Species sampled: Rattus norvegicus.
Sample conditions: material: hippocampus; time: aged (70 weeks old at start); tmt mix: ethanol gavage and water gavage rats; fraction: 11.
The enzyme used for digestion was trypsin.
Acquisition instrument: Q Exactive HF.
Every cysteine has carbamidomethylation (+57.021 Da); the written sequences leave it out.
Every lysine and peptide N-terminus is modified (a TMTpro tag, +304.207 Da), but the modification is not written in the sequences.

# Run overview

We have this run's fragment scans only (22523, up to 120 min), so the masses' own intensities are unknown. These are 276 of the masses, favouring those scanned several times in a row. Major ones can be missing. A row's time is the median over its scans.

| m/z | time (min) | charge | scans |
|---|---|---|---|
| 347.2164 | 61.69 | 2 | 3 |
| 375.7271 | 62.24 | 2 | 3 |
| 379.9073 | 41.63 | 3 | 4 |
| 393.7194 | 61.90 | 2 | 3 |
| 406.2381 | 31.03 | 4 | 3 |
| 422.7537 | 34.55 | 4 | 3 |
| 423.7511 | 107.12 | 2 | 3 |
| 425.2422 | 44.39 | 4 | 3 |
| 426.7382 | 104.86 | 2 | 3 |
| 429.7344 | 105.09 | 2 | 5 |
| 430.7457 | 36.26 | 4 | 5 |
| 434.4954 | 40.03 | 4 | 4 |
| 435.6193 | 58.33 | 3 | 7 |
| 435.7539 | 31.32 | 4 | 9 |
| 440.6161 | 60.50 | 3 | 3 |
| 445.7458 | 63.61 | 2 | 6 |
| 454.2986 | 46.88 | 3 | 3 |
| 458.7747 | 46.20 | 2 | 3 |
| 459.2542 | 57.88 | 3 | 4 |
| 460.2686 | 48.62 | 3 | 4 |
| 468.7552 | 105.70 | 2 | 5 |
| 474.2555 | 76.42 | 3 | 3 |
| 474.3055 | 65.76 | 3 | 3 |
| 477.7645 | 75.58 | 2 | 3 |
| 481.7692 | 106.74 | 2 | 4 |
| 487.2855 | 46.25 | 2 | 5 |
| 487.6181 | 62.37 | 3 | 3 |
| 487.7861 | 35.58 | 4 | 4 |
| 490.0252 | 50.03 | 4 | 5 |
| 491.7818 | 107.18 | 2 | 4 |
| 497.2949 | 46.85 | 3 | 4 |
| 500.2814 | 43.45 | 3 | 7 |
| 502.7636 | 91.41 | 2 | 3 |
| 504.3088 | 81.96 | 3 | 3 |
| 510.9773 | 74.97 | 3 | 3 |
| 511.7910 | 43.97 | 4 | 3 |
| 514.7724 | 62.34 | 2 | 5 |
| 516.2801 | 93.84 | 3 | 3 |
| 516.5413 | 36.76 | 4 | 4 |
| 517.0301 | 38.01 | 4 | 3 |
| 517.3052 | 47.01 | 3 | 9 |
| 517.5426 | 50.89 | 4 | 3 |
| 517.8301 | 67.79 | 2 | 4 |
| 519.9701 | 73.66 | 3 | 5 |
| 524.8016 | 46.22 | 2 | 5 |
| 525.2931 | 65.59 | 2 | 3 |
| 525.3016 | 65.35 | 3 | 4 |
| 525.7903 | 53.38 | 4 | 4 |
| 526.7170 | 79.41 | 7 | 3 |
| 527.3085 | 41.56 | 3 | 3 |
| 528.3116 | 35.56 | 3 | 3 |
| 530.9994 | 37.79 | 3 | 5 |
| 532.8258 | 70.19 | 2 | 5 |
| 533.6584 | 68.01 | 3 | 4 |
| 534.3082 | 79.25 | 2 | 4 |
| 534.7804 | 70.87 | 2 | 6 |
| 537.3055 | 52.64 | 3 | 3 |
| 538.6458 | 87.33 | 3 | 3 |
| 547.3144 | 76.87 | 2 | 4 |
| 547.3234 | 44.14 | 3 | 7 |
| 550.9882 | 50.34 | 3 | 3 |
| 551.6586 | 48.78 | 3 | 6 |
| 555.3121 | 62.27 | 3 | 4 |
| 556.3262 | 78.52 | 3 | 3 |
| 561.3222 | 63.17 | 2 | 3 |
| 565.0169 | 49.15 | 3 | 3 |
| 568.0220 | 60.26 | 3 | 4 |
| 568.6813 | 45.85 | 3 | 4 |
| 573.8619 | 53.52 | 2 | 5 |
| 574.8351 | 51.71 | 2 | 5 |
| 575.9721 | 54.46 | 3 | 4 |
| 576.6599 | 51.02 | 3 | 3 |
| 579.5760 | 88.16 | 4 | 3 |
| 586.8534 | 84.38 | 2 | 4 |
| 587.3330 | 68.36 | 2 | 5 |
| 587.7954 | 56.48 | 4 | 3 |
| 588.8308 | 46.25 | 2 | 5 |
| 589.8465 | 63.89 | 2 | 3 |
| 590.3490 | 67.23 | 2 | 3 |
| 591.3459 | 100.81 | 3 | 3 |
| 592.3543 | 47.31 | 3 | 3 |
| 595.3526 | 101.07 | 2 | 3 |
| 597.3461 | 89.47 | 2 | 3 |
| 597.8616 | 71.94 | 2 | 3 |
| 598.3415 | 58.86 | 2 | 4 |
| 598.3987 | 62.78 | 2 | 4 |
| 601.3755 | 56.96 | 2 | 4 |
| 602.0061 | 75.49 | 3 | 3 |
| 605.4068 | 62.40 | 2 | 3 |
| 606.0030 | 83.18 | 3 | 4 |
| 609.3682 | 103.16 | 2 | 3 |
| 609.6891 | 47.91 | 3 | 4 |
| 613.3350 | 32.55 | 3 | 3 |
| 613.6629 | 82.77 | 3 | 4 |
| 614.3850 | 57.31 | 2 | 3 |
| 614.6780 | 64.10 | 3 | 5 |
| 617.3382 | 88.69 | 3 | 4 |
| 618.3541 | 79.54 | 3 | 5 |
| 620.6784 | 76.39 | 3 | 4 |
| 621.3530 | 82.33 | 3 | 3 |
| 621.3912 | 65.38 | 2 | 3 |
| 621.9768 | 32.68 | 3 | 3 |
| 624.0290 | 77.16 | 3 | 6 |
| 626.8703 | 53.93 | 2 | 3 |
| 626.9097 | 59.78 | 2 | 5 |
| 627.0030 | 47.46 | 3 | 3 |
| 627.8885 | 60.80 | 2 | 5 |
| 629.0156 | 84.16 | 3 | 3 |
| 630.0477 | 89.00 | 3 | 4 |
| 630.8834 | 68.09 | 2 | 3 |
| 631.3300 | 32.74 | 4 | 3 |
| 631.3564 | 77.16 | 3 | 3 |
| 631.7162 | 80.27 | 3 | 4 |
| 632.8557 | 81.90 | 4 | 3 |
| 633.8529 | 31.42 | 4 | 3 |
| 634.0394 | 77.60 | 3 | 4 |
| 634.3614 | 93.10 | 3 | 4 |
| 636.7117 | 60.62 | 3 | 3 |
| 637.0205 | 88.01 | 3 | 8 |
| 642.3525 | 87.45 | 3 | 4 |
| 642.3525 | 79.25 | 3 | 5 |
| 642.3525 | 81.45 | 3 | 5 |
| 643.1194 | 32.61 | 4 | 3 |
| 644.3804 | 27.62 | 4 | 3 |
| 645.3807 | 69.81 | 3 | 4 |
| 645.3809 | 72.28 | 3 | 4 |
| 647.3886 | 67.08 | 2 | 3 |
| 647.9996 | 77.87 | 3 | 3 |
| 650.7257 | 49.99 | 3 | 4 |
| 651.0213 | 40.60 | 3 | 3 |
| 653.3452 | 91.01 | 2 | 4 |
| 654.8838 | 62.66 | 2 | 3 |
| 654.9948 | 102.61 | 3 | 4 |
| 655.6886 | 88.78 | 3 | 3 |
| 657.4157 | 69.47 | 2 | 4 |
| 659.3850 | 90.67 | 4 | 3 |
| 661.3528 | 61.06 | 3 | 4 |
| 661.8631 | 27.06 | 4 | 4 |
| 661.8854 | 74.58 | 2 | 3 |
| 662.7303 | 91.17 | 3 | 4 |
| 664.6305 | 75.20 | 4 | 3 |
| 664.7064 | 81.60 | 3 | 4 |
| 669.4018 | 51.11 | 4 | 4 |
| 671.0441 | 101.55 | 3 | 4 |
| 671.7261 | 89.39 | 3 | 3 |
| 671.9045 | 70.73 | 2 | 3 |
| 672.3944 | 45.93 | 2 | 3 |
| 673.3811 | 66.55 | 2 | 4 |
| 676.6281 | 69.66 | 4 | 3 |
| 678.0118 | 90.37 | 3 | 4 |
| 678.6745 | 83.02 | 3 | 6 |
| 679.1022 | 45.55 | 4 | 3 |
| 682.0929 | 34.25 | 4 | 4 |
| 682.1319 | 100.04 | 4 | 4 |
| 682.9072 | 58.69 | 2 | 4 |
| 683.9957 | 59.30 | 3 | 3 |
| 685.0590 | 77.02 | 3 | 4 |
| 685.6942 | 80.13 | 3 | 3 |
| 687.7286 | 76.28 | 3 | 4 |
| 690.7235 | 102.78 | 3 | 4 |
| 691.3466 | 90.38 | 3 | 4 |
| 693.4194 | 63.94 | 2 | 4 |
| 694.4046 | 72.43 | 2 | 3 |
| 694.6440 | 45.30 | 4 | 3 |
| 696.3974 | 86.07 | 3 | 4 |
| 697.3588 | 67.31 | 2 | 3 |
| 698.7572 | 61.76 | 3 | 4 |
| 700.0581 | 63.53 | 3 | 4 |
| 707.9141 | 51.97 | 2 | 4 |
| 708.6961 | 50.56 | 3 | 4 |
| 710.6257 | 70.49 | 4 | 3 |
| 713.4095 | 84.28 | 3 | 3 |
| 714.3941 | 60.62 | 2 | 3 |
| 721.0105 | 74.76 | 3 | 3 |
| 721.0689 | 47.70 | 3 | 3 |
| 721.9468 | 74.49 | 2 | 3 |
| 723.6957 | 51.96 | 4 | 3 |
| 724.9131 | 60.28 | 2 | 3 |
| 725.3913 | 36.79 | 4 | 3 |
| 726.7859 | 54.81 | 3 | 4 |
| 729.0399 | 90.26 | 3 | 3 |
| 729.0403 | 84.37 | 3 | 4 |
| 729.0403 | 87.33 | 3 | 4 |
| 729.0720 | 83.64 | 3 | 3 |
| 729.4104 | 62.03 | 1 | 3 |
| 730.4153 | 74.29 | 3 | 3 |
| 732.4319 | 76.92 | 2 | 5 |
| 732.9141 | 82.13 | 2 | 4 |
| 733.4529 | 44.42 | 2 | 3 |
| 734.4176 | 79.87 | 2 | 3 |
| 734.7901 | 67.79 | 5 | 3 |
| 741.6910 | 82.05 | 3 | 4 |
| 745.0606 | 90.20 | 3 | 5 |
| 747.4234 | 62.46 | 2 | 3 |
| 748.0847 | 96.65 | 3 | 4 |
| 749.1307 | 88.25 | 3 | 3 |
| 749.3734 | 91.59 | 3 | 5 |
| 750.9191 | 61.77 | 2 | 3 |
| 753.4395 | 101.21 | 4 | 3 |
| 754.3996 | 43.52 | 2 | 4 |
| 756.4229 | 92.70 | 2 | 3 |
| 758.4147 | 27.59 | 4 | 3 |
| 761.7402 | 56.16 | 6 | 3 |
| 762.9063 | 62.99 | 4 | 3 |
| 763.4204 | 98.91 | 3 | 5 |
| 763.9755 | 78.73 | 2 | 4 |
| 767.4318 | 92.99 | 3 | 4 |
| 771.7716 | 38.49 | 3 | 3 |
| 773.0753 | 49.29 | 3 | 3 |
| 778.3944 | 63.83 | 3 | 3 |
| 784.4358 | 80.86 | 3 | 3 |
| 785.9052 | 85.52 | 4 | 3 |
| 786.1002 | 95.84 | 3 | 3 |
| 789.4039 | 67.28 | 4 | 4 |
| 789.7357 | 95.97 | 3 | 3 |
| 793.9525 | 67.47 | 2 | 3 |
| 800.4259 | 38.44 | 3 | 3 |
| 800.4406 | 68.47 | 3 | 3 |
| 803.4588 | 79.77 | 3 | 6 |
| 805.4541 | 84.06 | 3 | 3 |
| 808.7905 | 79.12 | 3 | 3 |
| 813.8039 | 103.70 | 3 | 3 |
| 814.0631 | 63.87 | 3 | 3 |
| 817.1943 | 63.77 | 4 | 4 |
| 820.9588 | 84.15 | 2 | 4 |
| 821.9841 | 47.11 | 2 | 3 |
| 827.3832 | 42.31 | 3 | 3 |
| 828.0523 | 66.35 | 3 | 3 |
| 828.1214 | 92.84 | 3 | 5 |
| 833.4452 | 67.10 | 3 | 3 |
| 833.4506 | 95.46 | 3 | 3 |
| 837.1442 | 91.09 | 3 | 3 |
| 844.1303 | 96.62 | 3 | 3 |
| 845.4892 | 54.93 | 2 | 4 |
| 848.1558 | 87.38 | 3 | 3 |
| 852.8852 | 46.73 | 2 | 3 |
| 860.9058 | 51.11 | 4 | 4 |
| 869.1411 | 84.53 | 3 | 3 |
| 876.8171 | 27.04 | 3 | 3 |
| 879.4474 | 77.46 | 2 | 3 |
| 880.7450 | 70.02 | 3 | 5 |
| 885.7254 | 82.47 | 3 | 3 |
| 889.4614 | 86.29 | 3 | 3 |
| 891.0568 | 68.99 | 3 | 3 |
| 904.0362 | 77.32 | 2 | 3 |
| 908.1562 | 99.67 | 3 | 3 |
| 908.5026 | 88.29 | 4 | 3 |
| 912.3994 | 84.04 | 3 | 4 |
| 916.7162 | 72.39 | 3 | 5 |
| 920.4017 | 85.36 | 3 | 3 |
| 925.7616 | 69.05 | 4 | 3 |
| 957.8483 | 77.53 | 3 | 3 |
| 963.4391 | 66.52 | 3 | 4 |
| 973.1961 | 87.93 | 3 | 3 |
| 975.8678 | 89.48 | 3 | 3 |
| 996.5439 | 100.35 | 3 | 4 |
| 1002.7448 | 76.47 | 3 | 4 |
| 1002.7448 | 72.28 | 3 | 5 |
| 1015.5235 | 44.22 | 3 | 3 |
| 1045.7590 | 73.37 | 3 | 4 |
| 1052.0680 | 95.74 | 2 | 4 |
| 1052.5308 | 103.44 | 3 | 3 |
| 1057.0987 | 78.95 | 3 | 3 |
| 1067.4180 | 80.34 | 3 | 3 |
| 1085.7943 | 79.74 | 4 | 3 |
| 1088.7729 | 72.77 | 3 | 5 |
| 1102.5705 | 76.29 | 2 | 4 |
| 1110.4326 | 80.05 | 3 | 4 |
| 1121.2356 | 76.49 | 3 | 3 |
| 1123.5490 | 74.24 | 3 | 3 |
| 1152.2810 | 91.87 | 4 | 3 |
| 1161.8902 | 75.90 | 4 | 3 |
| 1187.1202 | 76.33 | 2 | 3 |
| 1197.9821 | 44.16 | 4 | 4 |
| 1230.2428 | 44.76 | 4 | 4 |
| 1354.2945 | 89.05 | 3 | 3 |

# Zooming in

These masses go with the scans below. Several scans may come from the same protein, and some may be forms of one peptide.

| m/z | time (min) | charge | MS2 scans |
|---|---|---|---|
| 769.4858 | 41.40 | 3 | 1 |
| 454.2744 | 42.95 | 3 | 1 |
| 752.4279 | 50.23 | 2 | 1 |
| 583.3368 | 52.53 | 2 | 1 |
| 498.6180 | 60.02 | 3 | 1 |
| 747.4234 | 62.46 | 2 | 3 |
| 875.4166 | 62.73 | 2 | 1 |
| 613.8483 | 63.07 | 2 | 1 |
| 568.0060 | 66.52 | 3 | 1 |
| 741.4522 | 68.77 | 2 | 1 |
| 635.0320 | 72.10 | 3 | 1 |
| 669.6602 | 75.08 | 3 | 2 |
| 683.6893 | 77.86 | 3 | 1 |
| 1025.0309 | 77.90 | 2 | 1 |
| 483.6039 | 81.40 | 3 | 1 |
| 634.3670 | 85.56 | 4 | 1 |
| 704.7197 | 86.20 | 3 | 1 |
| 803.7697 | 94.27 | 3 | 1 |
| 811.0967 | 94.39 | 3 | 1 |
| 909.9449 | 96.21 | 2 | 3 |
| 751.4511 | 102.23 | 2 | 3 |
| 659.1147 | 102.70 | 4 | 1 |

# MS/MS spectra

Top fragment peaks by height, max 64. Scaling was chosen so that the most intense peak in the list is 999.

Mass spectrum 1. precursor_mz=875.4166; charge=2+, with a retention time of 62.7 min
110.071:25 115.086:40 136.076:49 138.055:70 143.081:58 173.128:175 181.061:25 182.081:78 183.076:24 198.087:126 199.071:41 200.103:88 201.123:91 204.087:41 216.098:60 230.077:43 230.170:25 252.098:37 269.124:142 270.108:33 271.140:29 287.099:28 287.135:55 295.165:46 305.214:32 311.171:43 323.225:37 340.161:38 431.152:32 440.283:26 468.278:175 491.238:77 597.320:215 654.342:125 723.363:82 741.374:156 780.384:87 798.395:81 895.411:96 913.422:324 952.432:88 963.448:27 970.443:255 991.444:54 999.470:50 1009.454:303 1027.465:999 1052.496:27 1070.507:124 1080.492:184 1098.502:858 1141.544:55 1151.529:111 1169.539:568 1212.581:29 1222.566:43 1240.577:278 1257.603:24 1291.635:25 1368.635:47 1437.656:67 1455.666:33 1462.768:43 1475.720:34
Ion assignments:
182.081  y1 +Y
295.165  y2 +L
723.363  y7
780.384  y8 +G
952.432  y10 +DG
1009.454  y11 +G
468.278  b1 +Y
597.320  b2 +E
654.342  b3 +G
741.374  b4 +S
798.395  b5 +G
913.422  b6 +D
970.443  b7 +G
1027.465  b8 +G
1098.502  b9 +A
1169.539  b10 +A
1240.577  b11 +A
1368.635  b12 +Q
1455.666  b13 +S
991.444  y11-H2O
895.411  b6-H2O
1080.492  b9-H2O
1151.529  b10-H2O
1222.566  b11-H2O
1437.656  b13-H2O
440.283  a1
999.470  a8
1070.507  a9
1141.544  a10
1212.581  a11
115.086  internal AA-CO
143.081  internal AA
173.128  internal SL-CO
198.087  internal QS-H2O
200.103  internal AQ
201.123  internal SL
216.098  internal QS
230.077  internal GDG
269.124  internal AQS-H2O
271.140  internal AAQ
287.099  internal GDGG
287.135  internal AQS
136.076  imm(Y)
305.214  whole tag
Suggested sequence: YEGSGDGGAAAQSLY (99%)
From: Fructose-bisphosphate aldolase C (Aldoc, P09117)

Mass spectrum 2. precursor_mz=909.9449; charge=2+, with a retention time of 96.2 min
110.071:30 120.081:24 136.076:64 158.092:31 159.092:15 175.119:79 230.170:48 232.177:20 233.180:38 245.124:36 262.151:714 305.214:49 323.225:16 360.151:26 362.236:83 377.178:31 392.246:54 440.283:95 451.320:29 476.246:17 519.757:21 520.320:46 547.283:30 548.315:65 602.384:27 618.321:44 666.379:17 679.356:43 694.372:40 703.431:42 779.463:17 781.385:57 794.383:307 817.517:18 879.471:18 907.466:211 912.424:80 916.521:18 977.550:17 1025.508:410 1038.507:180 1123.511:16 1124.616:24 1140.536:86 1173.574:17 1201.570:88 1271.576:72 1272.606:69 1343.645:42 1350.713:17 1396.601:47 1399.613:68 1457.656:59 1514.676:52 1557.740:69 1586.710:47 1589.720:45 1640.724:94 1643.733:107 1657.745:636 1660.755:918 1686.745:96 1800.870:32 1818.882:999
Ion assignments:
175.119  y1 +R
262.151  y2 +S
377.178  y3 +D
476.246  y4 +V
547.283  y5 +A
618.321  y6 +A
781.385  y7 +Y
912.424  y8 +M
1025.508  y9 +I
1140.536  y10 +D
1271.576  y11 +M
1457.656  y12 +W
362.236  b1 +G
548.315  b2 +W
679.356  b3 +M
794.383  b4 +D
907.466  b5 +I
1038.507  b6 +M
1201.570  b7 +Y
1272.606  b8 +A
1343.645  b9 +A
1557.740  b11 +VD
158.092  y1-NH3
245.124  y2-NH3
360.151  y3-NH3
1123.511  y10-NH3
520.320  a2
879.471  a5
1173.574  a7
1818.882  precursor
136.076  imm(Y)
159.092  imm(W)
305.214  whole tag
Suggested sequence: GWMDIMYAAVDSR (99%)
From: Sodium channel protein type 1 subunit alpha (Scn1a, P04774) (or a close relative)

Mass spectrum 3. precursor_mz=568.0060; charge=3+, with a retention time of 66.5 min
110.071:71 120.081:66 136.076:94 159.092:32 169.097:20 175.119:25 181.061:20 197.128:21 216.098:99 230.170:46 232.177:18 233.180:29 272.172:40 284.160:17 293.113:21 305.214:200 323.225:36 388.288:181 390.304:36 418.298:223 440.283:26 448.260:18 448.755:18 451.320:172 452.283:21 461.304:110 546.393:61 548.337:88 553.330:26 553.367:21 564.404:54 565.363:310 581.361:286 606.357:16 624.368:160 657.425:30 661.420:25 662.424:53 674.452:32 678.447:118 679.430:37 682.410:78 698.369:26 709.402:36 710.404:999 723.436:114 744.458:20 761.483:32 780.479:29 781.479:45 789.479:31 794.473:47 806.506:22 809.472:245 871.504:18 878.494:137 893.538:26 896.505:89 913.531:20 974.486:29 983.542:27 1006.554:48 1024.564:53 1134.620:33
Ion assignments:
565.363  y2 +KN
678.447  y3 +L
806.506  y4 +Q
893.538  y5 +S
418.298  b1 +L
581.361  b2 +Y
710.404  b3 +E
809.472  b4 +V
896.505  b5 +S
1024.564  b6 +Q
548.337  y2-NH3
661.420  y3-NH3
789.479  y4-NH3
878.494  b5-H2O
1006.554  b6-H2O
390.304  a1
553.367  a2
682.410  a3
781.479  a4
216.098  internal SQ
293.113  internal YE
546.393  internal LK
674.452  internal QLK
761.483  internal SQLK
136.076  imm(Y)
305.214  whole tag
Suggested sequence: LYEVSQLKN (99%)
From: Cytosolic non-specific dipeptidase (Cndp2, Q6Q0N1)

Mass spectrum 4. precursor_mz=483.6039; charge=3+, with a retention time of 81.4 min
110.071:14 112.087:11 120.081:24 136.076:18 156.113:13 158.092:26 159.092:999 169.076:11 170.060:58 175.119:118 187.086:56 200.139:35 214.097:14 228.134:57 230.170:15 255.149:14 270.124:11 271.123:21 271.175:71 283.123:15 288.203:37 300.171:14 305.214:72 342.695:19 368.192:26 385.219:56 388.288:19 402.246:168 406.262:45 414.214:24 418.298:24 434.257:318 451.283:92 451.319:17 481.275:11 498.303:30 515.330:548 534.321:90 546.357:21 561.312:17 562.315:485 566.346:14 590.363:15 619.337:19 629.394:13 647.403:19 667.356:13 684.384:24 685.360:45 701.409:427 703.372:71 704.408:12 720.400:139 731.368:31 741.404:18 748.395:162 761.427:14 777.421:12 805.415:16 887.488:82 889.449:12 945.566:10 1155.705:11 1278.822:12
Ion assignments:
175.119  y1 +R
288.203  y2 +L
402.246  y3 +N
515.330  y4 +L
701.409  y5 +W
887.488  y6 +W
434.257  b1 +E
562.315  b2 +Q
748.395  b3 +W
158.092  y1-NH3
271.175  y2-NH3
385.219  y3-NH3
498.303  y4-NH3
684.384  y5-NH3
342.695  y5-NH3(2+)
731.368  b3-NH3
406.262  a1
534.321  a2
720.400  a3
200.139  internal LN-CO
228.134  internal LN
300.171  internal WL
414.214  internal WLN
112.087  imm(R-NH3)
159.092  imm(W)
305.214  whole tag
Suggested sequence: EQWWLNLR (99%)
From: ATP-dependent 6-phosphofructokinase, liver type (Pfkl, P30835)

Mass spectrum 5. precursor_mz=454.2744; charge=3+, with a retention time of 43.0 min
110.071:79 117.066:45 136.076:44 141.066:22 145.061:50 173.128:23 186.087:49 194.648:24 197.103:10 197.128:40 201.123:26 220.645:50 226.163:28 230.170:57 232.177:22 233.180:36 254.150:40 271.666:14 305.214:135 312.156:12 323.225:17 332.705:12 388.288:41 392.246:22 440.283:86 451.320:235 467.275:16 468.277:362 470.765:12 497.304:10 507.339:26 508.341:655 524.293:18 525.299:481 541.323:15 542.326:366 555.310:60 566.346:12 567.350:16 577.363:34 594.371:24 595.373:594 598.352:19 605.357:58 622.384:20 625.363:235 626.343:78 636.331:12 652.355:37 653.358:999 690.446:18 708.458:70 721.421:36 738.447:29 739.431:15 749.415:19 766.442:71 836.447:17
Ion assignments:
451.320  y1 +K
226.163  y1(2+)
508.341  y2 +G
595.373  y3 +S
708.458  y4 +L
468.277  b1 +Y
525.299  b2 +G
653.358  b3 +Q
766.442  b4 +L
577.363  y3-H2O
690.446  y4-H2O
636.331  b3-NH3
749.415  b4-NH3
836.447  b5-NH3
440.283  a1
497.304  a2
625.363  a3
738.447  a4
117.066  internal SG-CO
145.061  internal SG
173.128  internal LS-CO
186.087  internal GQ
201.123  internal LS
136.076  imm(Y)
305.214  whole tag
Suggested sequence: YGQLSGK (99%)
From: Programmed cell death protein 5 (Pdcd5, M0RAY1)

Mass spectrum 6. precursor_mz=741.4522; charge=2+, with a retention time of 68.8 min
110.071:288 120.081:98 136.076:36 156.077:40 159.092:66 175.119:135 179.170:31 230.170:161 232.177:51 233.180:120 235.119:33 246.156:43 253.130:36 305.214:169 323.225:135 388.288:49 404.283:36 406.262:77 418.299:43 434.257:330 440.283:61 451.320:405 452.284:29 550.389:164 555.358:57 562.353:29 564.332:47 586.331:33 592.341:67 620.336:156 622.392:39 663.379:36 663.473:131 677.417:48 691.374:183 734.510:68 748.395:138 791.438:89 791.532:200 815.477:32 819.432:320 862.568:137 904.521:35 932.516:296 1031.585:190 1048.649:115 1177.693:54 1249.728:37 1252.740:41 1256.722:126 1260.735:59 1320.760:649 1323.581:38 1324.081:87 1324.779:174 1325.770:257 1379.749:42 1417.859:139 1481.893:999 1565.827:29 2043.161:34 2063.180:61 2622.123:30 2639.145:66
Ion assignments:
451.320  y1 +K
550.389  y2 +V
663.473  y3 +L
734.510  y4 +A
791.532  y5 +G
862.568  y6 +A
1048.649  y7 +W
434.257  b1 +E
620.336  b2 +W
691.374  b3 +A
748.395  b4 +G
819.432  b5 +A
932.516  b6 +L
1031.585  b7 +V
406.262  a1
592.341  a2
663.379  a3
791.438  a5
904.521  a6
1481.893  precursor
159.092  imm(W)
305.214  whole tag
Suggested sequence: EWAGALVK (99%)
From: RB1-inducible coiled-coil protein 1 (Rb1cc1, D3ZHK4)

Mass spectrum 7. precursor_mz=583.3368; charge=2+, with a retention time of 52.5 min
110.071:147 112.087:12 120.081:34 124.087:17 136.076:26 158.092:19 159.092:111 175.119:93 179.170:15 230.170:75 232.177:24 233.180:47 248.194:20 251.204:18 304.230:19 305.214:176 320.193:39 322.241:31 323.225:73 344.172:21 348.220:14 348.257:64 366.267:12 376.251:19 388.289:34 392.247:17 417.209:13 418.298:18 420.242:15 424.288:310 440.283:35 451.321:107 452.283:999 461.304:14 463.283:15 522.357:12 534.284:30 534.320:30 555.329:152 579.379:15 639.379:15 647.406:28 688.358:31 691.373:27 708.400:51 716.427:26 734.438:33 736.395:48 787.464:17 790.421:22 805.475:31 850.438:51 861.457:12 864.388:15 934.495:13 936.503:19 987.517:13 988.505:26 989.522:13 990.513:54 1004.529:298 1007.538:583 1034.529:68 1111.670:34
Ion assignments:
175.119  y1 +R
790.421  y7
376.251  b1 +A
463.283  b2 +S
534.320  b3 +A
647.406  b4 +L
734.438  b5 +S
805.475  b6 +A
158.092  y1-NH3
344.172  y2-NH3
716.427  b5-H2O
787.464  b6-H2O
348.257  a1
112.087  imm(R-NH3)
159.092  imm(W)
305.214  whole tag
Suggested sequence: ASALSAWR (90%)
From: Fructose-bisphosphate aldolase C (Aldoc, P09117)

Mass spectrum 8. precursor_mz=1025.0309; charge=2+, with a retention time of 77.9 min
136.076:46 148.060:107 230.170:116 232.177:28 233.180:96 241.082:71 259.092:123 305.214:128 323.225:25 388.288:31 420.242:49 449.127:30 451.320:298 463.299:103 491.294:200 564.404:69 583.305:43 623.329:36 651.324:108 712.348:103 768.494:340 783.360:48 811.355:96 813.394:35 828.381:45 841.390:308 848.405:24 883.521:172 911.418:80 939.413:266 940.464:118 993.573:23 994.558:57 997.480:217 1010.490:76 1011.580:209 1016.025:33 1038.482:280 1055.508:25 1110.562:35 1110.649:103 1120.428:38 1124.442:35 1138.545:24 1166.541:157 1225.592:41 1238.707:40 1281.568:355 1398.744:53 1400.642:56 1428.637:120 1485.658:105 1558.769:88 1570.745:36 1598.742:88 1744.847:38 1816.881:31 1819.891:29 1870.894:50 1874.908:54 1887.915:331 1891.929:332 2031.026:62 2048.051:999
Ion assignments:
451.320  y1 +K
564.404  y2 +L
768.494  y4 +FG
883.521  y5 +D
1011.580  y6 +Q
1110.649  y7 +V
1238.707  y8 +Q
1398.744  y9 +C
1558.769  y10 +C
491.294  b1 +W
651.324  b2 +C
811.355  b3 +C
939.413  b4 +Q
1038.482  b5 +V
1166.541  b6 +Q
1281.568  b7 +D
1428.637  b8 +F
1485.658  b9 +G
1598.742  b10 +L
993.573  y6-H2O
994.558  y6-NH3
463.299  a1
623.329  a2
783.360  a3
911.418  a4
1010.490  a5
1138.545  a6
1400.642  a8
1570.745  a10
1016.025  precursor-H2O(2+)
449.127  internal CCQ
305.214  whole tag
Suggested sequence: WCCQVQDFGLK (99%)
From: F-box/LRR-repeat protein 16 (Fbxl16, Q5MJ12)

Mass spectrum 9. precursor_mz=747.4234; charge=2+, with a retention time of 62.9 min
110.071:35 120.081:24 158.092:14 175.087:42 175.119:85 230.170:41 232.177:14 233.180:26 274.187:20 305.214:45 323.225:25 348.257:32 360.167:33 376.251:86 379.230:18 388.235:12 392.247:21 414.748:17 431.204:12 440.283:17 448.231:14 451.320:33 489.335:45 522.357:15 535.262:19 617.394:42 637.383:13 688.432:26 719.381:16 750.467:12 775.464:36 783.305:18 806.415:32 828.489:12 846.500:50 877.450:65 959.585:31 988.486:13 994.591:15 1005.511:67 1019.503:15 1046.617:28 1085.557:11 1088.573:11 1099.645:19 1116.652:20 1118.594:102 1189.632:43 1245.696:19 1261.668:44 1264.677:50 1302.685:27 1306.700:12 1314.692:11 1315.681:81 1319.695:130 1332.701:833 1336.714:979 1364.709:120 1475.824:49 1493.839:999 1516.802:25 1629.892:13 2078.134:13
Against scan 7, the neutral mass is about 328.17 Da heavier. Recurring here: scan 7's b1 and y1. Moved by the same mass: scan 7's y7 to 1118.594 (y10 here).
Ion assignments:
175.119  y1 +R
448.231  y3 +AW[+15.9949]
535.262  y4 +S
719.381  y6 +AL
806.415  y7 +S
877.450  y8 +A
1005.511  y9 +Q
1118.594  y10 +L
376.251  b1 +A
489.335  b2 +L
617.394  b3 +Q
688.432  b4 +A
775.464  b5 +S
846.500  b6 +A
959.585  b7 +L
1046.617  b8 +S
158.092  y1-NH3
360.167  y2-NH3
431.204  y3-NH3
988.486  y9-NH3
828.489  b6-H2O
1099.645  b9-H2O
348.257  a1
1493.839  precursor
305.214  whole tag
Suggested sequence: ALQASALSAW[+15.9949]R (75%)
From: Fructose-bisphosphate aldolase C (Aldoc, P09117), if the peptide is right

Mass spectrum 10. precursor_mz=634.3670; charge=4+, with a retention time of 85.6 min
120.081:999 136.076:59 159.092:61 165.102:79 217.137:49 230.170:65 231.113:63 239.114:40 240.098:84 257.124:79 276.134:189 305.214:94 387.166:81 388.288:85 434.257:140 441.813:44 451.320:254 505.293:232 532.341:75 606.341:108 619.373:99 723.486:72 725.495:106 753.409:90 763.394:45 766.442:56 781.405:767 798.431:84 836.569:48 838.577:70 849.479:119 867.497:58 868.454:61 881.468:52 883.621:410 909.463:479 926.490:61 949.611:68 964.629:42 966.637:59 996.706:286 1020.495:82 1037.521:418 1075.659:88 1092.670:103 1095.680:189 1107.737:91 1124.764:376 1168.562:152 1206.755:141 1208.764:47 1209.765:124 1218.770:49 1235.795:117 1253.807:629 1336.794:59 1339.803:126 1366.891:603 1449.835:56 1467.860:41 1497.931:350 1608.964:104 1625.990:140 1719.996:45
Ion assignments:
451.320  y1 +K
883.621  y2 +K
996.706  y3 +L
1124.764  y4 +Q
1253.807  y5 +E
1366.891  y6 +L
1497.931  y7 +M
1625.990  y8 +Q
434.257  b1 +E
505.293  b2 +A
781.405  b4 +EF
909.463  b5 +Q
1037.521  b6 +Q
1168.562  b7 +M
1107.737  y4-NH3
1235.795  y5-H2O
1608.964  y8-NH3
763.394  b4-H2O
1020.495  b6-NH3
606.341  a3
753.409  a4
881.468  a5
257.124  internal QQ
276.134  internal FQ
120.081  imm(F)
305.214  whole tag
Suggested sequence: EAEFQQMLEQLKK (99%)
From: Sodium channel protein type 1 subunit alpha (Scn1a, P04774) (or a close relative)

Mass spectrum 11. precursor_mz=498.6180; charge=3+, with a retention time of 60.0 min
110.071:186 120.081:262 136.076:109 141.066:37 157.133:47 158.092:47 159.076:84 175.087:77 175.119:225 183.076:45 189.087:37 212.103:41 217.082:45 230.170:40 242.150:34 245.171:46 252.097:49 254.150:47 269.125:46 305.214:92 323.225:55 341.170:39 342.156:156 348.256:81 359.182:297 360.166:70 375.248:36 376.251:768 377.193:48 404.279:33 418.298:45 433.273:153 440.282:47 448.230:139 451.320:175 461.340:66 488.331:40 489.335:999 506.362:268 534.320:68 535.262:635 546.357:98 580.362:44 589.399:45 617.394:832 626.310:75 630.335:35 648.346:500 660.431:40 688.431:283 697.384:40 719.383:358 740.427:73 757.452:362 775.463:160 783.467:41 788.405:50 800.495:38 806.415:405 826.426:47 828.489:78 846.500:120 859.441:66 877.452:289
Ion assignments:
175.119  y1 +R
377.193  y2 +W[+15.9949]
448.230  y3 +A
535.262  y4 +S
648.346  y5 +L
719.383  y6 +A
806.415  y7 +S
877.452  y8 +A
376.251  b1 +A
489.335  b2 +L
617.394  b3 +Q
688.431  b4 +A
775.463  b5 +S
846.500  b6 +A
158.092  y1-NH3
359.182  y2-H2O
360.166  y2-NH3
630.335  y5-H2O
788.405  y7-H2O
859.441  y8-H2O
757.452  b5-H2O
828.489  b6-H2O
348.256  a1
461.340  a2
589.399  a3
660.431  a4
141.066  internal AS-H2O
159.076  internal AS
242.150  internal LQ
305.214  whole tag
Suggested sequence: ALQASALSAW[+15.9949]R (90%)
From: Fructose-bisphosphate aldolase C (Aldoc, P09117)

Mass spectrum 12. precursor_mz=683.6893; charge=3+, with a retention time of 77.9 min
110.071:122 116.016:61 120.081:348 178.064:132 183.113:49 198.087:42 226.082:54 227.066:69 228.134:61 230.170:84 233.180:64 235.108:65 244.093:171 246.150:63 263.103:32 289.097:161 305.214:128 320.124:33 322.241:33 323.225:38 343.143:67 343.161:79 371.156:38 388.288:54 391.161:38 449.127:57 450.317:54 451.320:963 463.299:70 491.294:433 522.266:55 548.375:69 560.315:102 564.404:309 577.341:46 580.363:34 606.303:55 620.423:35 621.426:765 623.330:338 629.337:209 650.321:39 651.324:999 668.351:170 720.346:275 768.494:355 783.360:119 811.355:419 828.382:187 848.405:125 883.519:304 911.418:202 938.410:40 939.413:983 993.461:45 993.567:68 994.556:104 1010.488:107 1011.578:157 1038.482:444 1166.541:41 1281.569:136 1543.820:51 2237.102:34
The same neutral mass as scan 8, at another charge and at about the same time. Recurring here: scan 8's b5, b6, b7, y1, y2, y4, y5 and y6.
Ion assignments:
451.320  y1 +K
564.404  y2 +L
621.426  y3 +G
768.494  y4 +F
883.519  y5 +D
1011.578  y6 +Q
491.294  b1 +W
651.324  b2 +C
811.355  b3 +C
939.413  b4 +Q
1038.482  b5 +V
1166.541  b6 +Q
1281.569  b7 +D
993.567  y6-H2O
994.556  y6-NH3
463.299  a1
623.330  a2
783.360  a3
911.418  a4
1010.488  a5
228.134  internal QV
235.108  internal DF-CO
244.093  internal QD
263.103  internal DF
289.097  internal CQ
320.124  internal DFG
343.161  internal VQD
391.161  internal QDF
449.127  internal CCQ
120.081  imm(F)
305.214  whole tag
Suggested sequence: WCCQVQDFGLK (99%)
From: F-box/LRR-repeat protein 16 (Fbxl16, Q5MJ12)

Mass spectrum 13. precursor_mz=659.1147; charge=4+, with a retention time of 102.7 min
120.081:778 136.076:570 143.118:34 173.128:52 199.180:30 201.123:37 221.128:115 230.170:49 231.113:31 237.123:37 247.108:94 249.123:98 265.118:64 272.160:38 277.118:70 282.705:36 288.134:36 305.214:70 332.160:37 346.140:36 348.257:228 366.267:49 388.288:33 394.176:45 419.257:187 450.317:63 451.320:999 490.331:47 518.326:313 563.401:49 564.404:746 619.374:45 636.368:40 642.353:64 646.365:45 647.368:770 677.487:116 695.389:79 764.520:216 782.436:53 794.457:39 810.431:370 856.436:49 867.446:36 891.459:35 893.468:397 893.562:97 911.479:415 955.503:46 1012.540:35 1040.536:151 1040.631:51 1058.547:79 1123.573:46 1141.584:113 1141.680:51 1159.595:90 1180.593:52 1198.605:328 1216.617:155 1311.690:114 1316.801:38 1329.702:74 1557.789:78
Ion assignments:
451.320  y1 +K
564.404  y2 +I
282.705  y2(2+)
677.487  y3 +L
764.520  y4 +S
893.562  y5 +E
1040.631  y6 +F
1141.680  y7 +T
419.257  b1 +N
518.326  b2 +V
647.368  b3 +E
810.431  b4 +Y
911.479  b5 +T
1058.547  b6 +F
1159.595  b7 +T
1216.617  b8 +G
1329.702  b9 +I
893.468  b5-H2O
1040.536  b6-H2O
1141.584  b7-H2O
1198.605  b8-H2O
1311.690  b9-H2O
490.331  a2
619.374  a3
782.436  a4
173.128  internal SL-CO
201.123  internal SL
221.128  internal TF-CO
231.113  internal TF-H2O
237.123  internal YT-CO
247.108  internal YT-H2O
249.123  internal TF
265.118  internal YT
272.160  internal TGI
277.118  internal FE
120.081  imm(F)
136.076  imm(Y)
305.214  whole tag
Suggested sequence: NVEYTFTGIYTFESLIK (99%)
From: Sodium channel protein type 1 subunit alpha (Scn1a, P04774) (or a close relative)

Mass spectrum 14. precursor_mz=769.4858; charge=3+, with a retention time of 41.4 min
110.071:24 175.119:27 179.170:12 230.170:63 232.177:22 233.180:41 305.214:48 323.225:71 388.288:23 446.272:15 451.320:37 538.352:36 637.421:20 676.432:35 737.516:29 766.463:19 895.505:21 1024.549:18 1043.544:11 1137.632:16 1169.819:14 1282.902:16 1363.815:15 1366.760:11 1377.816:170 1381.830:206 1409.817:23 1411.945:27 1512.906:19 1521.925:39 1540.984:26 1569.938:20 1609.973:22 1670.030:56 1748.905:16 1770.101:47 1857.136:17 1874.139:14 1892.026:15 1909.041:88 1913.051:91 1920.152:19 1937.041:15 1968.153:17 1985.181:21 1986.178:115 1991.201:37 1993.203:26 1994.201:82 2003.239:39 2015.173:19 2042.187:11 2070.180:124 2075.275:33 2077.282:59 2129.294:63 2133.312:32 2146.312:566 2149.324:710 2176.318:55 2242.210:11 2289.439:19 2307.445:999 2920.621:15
Ion assignments:
451.320  y1 +K
538.352  y2 +S
637.421  y3 +V
766.463  y4 +E
895.505  y5 +E
1024.549  y6 +E
1137.632  y7 +L
1569.938  y8 +K
737.516  b1 +K
1169.819  b2 +K
1282.902  b3 +L
1411.945  b4 +E
1540.984  b5 +E
1670.030  b6 +E
305.214  whole tag
Suggested sequence: KKLEEEVSK (90%)
From: RB1-inducible coiled-coil protein 1 (Rb1cc1, D3ZHK4)

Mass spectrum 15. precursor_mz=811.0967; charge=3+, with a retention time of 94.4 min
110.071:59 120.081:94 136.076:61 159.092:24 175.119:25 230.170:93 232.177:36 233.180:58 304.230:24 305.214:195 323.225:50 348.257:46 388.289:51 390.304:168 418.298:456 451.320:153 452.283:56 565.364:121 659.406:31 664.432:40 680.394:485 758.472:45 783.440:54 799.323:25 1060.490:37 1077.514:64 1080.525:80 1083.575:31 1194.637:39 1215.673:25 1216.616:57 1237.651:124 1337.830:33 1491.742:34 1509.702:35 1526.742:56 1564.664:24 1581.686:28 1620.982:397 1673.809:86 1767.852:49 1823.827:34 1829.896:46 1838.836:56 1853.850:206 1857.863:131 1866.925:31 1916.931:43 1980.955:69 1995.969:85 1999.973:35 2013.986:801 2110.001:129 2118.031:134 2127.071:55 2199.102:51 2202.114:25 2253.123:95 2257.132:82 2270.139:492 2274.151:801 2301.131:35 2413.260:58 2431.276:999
Ion assignments:
451.320  y1 +K
565.364  y2 +N
664.432  y3 +V
1215.673  y7
1526.742  y10 +SSD[+21.9819]
1673.809  y11 +F
1829.896  y13 +GV
1916.931  y14 +S
2013.986  y15 +P
418.298  b1 +L
659.406  b4 +PSG
758.472  b5 +V
1216.616  b9
1491.742  b11 +FQ
1767.852  b13 +EF
1866.925  b14 +V
1980.955  b15 +N
1509.702  y10-NH3
1995.969  y15-H2O
390.304  a1
2431.276  precursor
120.081  imm(F)
305.214  whole tag
Suggested sequence: LPSGVFSSDFQEFVNK and a sodium ion in place of a proton (+21.982 Da), position not fixed by the fragments (90%)
From: Dual specificity mitogen-activated protein kinase kinase 2 (Map2k2, P36506)

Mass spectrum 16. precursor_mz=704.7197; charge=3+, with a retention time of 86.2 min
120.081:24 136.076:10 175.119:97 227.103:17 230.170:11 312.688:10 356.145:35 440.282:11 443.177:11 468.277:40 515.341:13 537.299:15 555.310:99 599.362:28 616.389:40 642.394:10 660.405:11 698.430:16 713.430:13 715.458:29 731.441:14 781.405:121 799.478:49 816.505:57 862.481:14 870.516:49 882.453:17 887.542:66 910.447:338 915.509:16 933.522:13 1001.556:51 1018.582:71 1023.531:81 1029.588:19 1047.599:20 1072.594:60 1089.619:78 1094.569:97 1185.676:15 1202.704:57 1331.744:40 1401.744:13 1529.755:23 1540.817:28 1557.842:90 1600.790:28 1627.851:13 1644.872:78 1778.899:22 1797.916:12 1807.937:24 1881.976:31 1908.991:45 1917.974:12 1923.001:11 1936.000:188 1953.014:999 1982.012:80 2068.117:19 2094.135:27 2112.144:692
Ion assignments:
175.119  y1 +R
515.341  y4 +ALR
616.389  y5 +T
715.458  y6 +V
816.505  y7 +T
887.542  y8 +A
1018.582  y9 +M
1089.619  y10 +A
1202.704  y11 +I
1331.744  y12 +E
1557.842  y14 +PE
1644.872  y15 +S
468.277  b1 +Y
555.310  b2 +S
781.405  b4 +PE
910.447  b5 +E
1023.531  b6 +I
1094.569  b7 +A
599.362  y5-NH3
698.430  y6-NH3
799.478  y7-NH3
870.516  y8-NH3
1001.556  y9-NH3
1072.594  y10-NH3
1185.676  y11-NH3
1540.817  y14-NH3
1627.851  y15-NH3
537.299  b2-H2O
440.282  a1
882.453  a5
2112.144  precursor
227.103  internal PE
356.145  internal PEE
443.177  internal SPEE
136.076  imm(Y)
Suggested sequence: YSPEEIAMATVTALRR (99%)
From: Fructose-bisphosphate aldolase C (Aldoc, P09117)

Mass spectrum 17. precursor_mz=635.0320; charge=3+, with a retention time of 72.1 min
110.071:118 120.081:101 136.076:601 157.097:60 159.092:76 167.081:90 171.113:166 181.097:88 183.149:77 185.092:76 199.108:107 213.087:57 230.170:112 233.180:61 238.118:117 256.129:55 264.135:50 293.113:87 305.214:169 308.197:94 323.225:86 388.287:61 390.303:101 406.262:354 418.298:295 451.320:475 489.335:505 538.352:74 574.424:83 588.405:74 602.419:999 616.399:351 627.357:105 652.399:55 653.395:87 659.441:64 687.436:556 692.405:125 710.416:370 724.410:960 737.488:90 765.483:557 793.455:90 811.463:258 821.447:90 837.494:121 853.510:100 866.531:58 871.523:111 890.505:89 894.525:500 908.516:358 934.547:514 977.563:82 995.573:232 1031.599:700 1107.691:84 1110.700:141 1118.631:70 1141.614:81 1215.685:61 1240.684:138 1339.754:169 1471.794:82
Ion assignments:
451.320  y1 +K
653.395  y2 +W[+15.9949]
710.416  y3 +G
811.463  y4 +T
908.516  y5 +P
418.298  b1 +I
489.335  b2 +A
602.419  b3 +L
765.483  b4 +Y
894.525  b5 +E
995.573  b6 +T
692.405  y3-H2O
793.455  y4-H2O
890.505  y5-H2O
977.563  b6-H2O
390.303  a1
574.424  a3
737.488  a4
866.531  a5
171.113  internal TP-CO
181.097  internal TP-H2O
199.108  internal TP
238.118  internal PTG-H2O
256.129  internal PTG
293.113  internal YE
136.076  imm(Y)
159.092  imm(W)
305.214  whole tag
Suggested sequence: IALYETPTGW[+15.9949]K (90%)
From: Phosphoglucomutase-1 (Pgm1, A0ABZ3NNE4)

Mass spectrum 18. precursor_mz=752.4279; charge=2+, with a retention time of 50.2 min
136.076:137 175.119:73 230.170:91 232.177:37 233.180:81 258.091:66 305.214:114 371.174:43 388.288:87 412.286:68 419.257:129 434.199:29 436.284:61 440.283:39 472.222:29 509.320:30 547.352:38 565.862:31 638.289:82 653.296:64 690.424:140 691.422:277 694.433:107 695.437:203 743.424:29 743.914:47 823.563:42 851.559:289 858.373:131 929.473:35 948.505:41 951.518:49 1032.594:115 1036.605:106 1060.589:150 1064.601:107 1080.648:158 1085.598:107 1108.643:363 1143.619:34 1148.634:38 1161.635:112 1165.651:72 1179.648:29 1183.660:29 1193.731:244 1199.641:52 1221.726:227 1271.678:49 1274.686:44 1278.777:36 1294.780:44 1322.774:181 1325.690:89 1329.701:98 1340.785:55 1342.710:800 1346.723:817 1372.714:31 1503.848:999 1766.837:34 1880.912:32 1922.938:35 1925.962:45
Ion assignments:
653.296  y5
1085.598  y6 +K
419.257  b1 +N
851.559  b2 +K
1108.643  b4 +PC
1221.726  b5 +I
1322.774  b6 +T
823.563  a2
1080.648  a4
1193.731  a5
1294.780  a6
743.424  precursor-H2O(2+)
743.914  precursor-NH3(2+)
1503.848  precursor
371.174  internal PCI
472.222  internal PCIT
136.076  imm(Y)
305.214  whole tag
Suggested sequence: NKPCITY (95%)
From: Cytosolic non-specific dipeptidase (Cndp2, Q6Q0N1)

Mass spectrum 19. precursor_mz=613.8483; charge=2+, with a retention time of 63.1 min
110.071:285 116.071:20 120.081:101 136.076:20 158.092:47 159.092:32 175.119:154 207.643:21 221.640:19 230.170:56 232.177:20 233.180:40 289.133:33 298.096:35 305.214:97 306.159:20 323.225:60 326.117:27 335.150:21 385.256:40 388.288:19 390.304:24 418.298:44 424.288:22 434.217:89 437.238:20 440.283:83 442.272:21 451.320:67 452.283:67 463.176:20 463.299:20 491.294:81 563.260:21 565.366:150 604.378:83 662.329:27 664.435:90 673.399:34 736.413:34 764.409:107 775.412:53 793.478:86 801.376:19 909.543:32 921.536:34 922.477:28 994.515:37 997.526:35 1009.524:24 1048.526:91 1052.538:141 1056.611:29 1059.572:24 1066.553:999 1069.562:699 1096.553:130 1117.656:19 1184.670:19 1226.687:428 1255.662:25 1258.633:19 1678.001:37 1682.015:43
Ion assignments:
175.119  y1 +R
306.159  y2 +M
434.217  y3 +Q
563.260  y4 +E
662.329  y5 +V
775.412  y6 +L
452.283  b1 +F
565.366  b2 +L
664.435  b3 +V
793.478  b4 +E
921.536  b5 +Q
158.092  y1-NH3
289.133  y2-NH3
424.288  a1
1226.687  precursor
120.081  imm(F)
305.214  whole tag
Suggested sequence: FLVEQMR (99%)
From: Phosphatidylinositol 4,5-bisphosphate 3-kinase catalytic subunit alpha isoform (Pik3ca, A0A0G2K344)

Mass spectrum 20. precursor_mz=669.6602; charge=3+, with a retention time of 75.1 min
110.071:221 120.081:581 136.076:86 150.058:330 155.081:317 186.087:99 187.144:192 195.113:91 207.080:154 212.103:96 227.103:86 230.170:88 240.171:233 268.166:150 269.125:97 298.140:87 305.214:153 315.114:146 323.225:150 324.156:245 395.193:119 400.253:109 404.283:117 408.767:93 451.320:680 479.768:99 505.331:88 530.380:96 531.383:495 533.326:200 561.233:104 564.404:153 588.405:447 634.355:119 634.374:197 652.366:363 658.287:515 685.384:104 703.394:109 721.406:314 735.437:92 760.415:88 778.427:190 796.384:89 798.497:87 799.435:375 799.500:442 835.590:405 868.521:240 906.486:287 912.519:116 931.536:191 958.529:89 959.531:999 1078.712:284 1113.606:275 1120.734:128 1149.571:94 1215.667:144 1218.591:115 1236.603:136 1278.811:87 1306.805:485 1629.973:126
Ion assignments:
150.058  y1 +M
207.080  y2 +G
561.233  y6
658.287  y7 +P
533.326  b2 +LD
634.374  b3 +T
721.406  b4 +S
778.427  b5 +G
906.486  b6 +Q
1149.571  b8 +QD
1236.603  b9 +S
703.394  b4-H2O
760.415  b5-H2O
1218.591  b9-H2O
505.331  a2
186.087  internal AGG
298.140  internal PEA
324.156  internal PPE
395.193  internal PPEA
305.214  whole tag
Suggested sequence: LDTSGQQDSLPPEAGGM (99%)
From: RELT-like protein 2 (Rell2, Q5FVJ4)

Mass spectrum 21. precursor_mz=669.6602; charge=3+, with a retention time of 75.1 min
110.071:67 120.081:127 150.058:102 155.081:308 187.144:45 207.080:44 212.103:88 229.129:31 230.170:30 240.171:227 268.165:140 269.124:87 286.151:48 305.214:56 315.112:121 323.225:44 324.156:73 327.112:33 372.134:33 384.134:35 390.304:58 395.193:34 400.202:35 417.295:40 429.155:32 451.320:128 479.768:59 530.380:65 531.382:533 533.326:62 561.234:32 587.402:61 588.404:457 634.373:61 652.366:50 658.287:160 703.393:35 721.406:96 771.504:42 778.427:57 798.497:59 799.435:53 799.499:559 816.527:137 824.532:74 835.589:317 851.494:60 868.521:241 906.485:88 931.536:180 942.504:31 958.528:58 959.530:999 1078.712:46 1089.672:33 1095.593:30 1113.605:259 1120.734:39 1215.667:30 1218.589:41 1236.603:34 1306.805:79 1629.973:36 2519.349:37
The same precursor as scan 20 and at about the same time. Recurring here: that scan's b4, b5, b6, b9, y1, y2, y6 and y7.
Ion assignments:
150.058  y1 +M
207.080  y2 +G
561.234  y6
658.287  y7 +P
533.326  b2 +LD
634.373  b3 +T
721.406  b4 +S
778.427  b5 +G
906.485  b6 +Q
1236.603  b9 +QDS
703.393  b4-H2O
1218.589  b9-H2O
390.304  a1
305.214  whole tag
Suggested sequence: LDTSGQQDSLPPEAGGM (90%)
From: RELT-like protein 2 (Rell2, Q5FVJ4)

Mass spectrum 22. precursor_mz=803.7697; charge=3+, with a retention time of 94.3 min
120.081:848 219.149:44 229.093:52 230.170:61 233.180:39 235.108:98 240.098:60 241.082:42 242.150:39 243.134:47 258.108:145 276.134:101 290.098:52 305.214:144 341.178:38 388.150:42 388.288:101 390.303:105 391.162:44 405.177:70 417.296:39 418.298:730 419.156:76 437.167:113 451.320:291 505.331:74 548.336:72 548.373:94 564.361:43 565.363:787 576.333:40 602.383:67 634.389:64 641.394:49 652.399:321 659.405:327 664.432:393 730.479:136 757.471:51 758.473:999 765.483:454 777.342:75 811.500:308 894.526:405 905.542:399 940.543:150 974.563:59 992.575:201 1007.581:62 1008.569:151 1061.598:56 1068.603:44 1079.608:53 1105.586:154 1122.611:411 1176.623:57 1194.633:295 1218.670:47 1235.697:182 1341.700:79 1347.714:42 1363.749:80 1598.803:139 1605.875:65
Relative to scan 15, this peptide measures about 21.98 Da lighter. The peaks in common include that scan's b1, b4, b5, y1, y2 and y3. Moved by the same mass: that scan's b9 to 1194.633.
Ion assignments:
451.320  y1 +K
565.363  y2 +N
664.432  y3 +V
811.500  y4 +F
940.543  y5 +E
1068.603  y6 +Q
418.298  b1 +L
602.383  b3 +PS
659.405  b4 +G
758.473  b5 +V
905.542  b6 +F
992.575  b7 +S
1079.608  b8 +S
1194.633  b9 +D
1341.700  b10 +F
1598.803  b12 +QE
548.336  y2-NH3
641.394  b4-H2O
974.563  b7-H2O
1061.598  b8-H2O
1176.623  b9-H2O
390.303  a1
730.479  a5
235.108  internal FS
240.098  internal QE-H2O
258.108  internal QE
276.134  internal FQ
290.098  internal SSD
391.162  internal DFQ
405.177  internal FQE
437.167  internal FSSD
120.081  imm(F)
305.214  whole tag
Suggested sequence: LPSGVFSSDFQEFVNK (99%)
From: Dual specificity mitogen-activated protein kinase kinase 2 (Map2k2, P36506)

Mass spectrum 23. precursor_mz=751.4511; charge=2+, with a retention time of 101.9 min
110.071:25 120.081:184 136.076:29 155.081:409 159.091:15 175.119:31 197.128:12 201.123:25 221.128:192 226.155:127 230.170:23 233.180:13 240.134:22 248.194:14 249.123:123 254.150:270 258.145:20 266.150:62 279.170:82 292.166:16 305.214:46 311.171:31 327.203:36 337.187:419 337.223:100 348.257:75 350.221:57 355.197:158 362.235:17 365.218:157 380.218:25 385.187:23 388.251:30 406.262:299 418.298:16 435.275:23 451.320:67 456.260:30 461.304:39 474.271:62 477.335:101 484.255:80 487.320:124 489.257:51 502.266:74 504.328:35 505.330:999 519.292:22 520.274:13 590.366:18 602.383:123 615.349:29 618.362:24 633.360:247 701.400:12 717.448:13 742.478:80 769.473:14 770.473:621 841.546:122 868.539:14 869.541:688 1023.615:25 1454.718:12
Ion assignments:
279.170  y2 +FL
380.218  y3 +T
633.360  y6 +PGV
406.262  b1 +T
505.330  b2 +V
602.383  b3 +P
770.473  b5 +PA
869.541  b6 +V
1023.615  b8 +PG
615.349  y6-H2O
487.320  b2-H2O
477.335  a2
742.478  a5
841.546  a6
155.081  internal PG
197.128  internal VP
201.123  internal VT
221.128  internal TF-CO
240.134  internal GVT-H2O
249.123  internal TF
254.150  internal VPG
258.145  internal GVT
266.150  internal PPA
355.197  internal PGVT
365.218  internal VPPA
502.266  internal PGVTF
519.292  internal PPAVPG
120.081  imm(F)
305.214  whole tag
Suggested sequence: TVPPAVPGVTFL (99%)
From: Fructose-bisphosphate aldolase C (Aldoc, P09117) (or a close relative)

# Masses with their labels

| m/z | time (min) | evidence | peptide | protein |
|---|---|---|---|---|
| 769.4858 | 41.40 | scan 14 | KKLEEEVSK | Rb1cc1 |
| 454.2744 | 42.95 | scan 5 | YGQLSGK | Pdcd5 |
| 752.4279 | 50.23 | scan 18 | NKPCITY | Cndp2 |
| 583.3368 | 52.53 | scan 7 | ASALSAWR | Aldoc |
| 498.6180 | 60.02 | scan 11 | ALQASALSAW[+15.9949]R | Aldoc |
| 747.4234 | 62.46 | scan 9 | ALQASALSAW[+15.9949]R (uncertain) | Aldoc, if the peptide is right |
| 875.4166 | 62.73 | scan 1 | YEGSGDGGAAAQSLY | Aldoc |
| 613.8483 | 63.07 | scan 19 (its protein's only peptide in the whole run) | FLVEQMR | Pik3ca (rests on one peptide) |
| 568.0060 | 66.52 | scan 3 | LYEVSQLKN | Cndp2 |
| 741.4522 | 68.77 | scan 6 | EWAGALVK | Rb1cc1 |
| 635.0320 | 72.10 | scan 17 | IALYETPTGW[+15.9949]K | Pgm1 |
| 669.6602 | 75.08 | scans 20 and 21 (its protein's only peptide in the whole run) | LDTSGQQDSLPPEAGGM | Rell2 (rests on one peptide) |
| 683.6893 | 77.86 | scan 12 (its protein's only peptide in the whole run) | WCCQVQDFGLK | Fbxl16 (rests on one peptide) |
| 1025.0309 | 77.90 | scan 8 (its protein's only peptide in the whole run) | WCCQVQDFGLK | Fbxl16 (rests on one peptide) |
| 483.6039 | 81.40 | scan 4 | EQWWLNLR | Pfkl |
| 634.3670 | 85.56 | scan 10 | EAEFQQMLEQLKK | Scn1a (or a close relative) |
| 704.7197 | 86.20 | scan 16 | YSPEEIAMATVTALRR | Aldoc |
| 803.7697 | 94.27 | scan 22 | LPSGVFSSDFQEFVNK | Map2k2 |
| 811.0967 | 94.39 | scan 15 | LPSGVFSSDFQEFVNK, carrying a sodium ion in place of a proton (+21.982 Da) at an undetermined site | Map2k2 |
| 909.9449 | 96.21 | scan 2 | GWMDIMYAAVDSR | Scn1a (or a close relative) |
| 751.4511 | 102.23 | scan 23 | TVPPAVPGVTFL | Aldoc (or a close relative) |
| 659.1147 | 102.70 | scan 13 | NVEYTFTGIYTFESLIK | Scn1a (or a close relative) |

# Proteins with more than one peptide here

- Scans 1, 7, 11, 16 and 23: 5 peptides of Fructose-bisphosphate aldolase C (Aldoc, P09117). These scans cover residues 244-271, 305-315 and 343-357 of its 363 residues. 1 of the peptides could also come from a close relative. Scan 9 may belong here too.
- Scans 2, 10 and 13: 3 peptides of Sodium channel protein type 1 subunit alpha (Scn1a, P04774). These scans cover residues 156-172, 441-453 and 1433-1445 of its 2009 residues. Each could also come from a close relative.
- Scans 3 and 18: 2 peptides of Cytosolic non-specific dipeptidase (Cndp2, Q6Q0N1). These scans cover residues 202-208 and 467-475 of its 475 residues.
- Scans 6 and 14: 2 peptides of RB1-inducible coiled-coil protein 1 (Rb1cc1, D3ZHK4). These scans cover residues 514-521 and 1379-1387 of its 1588 residues.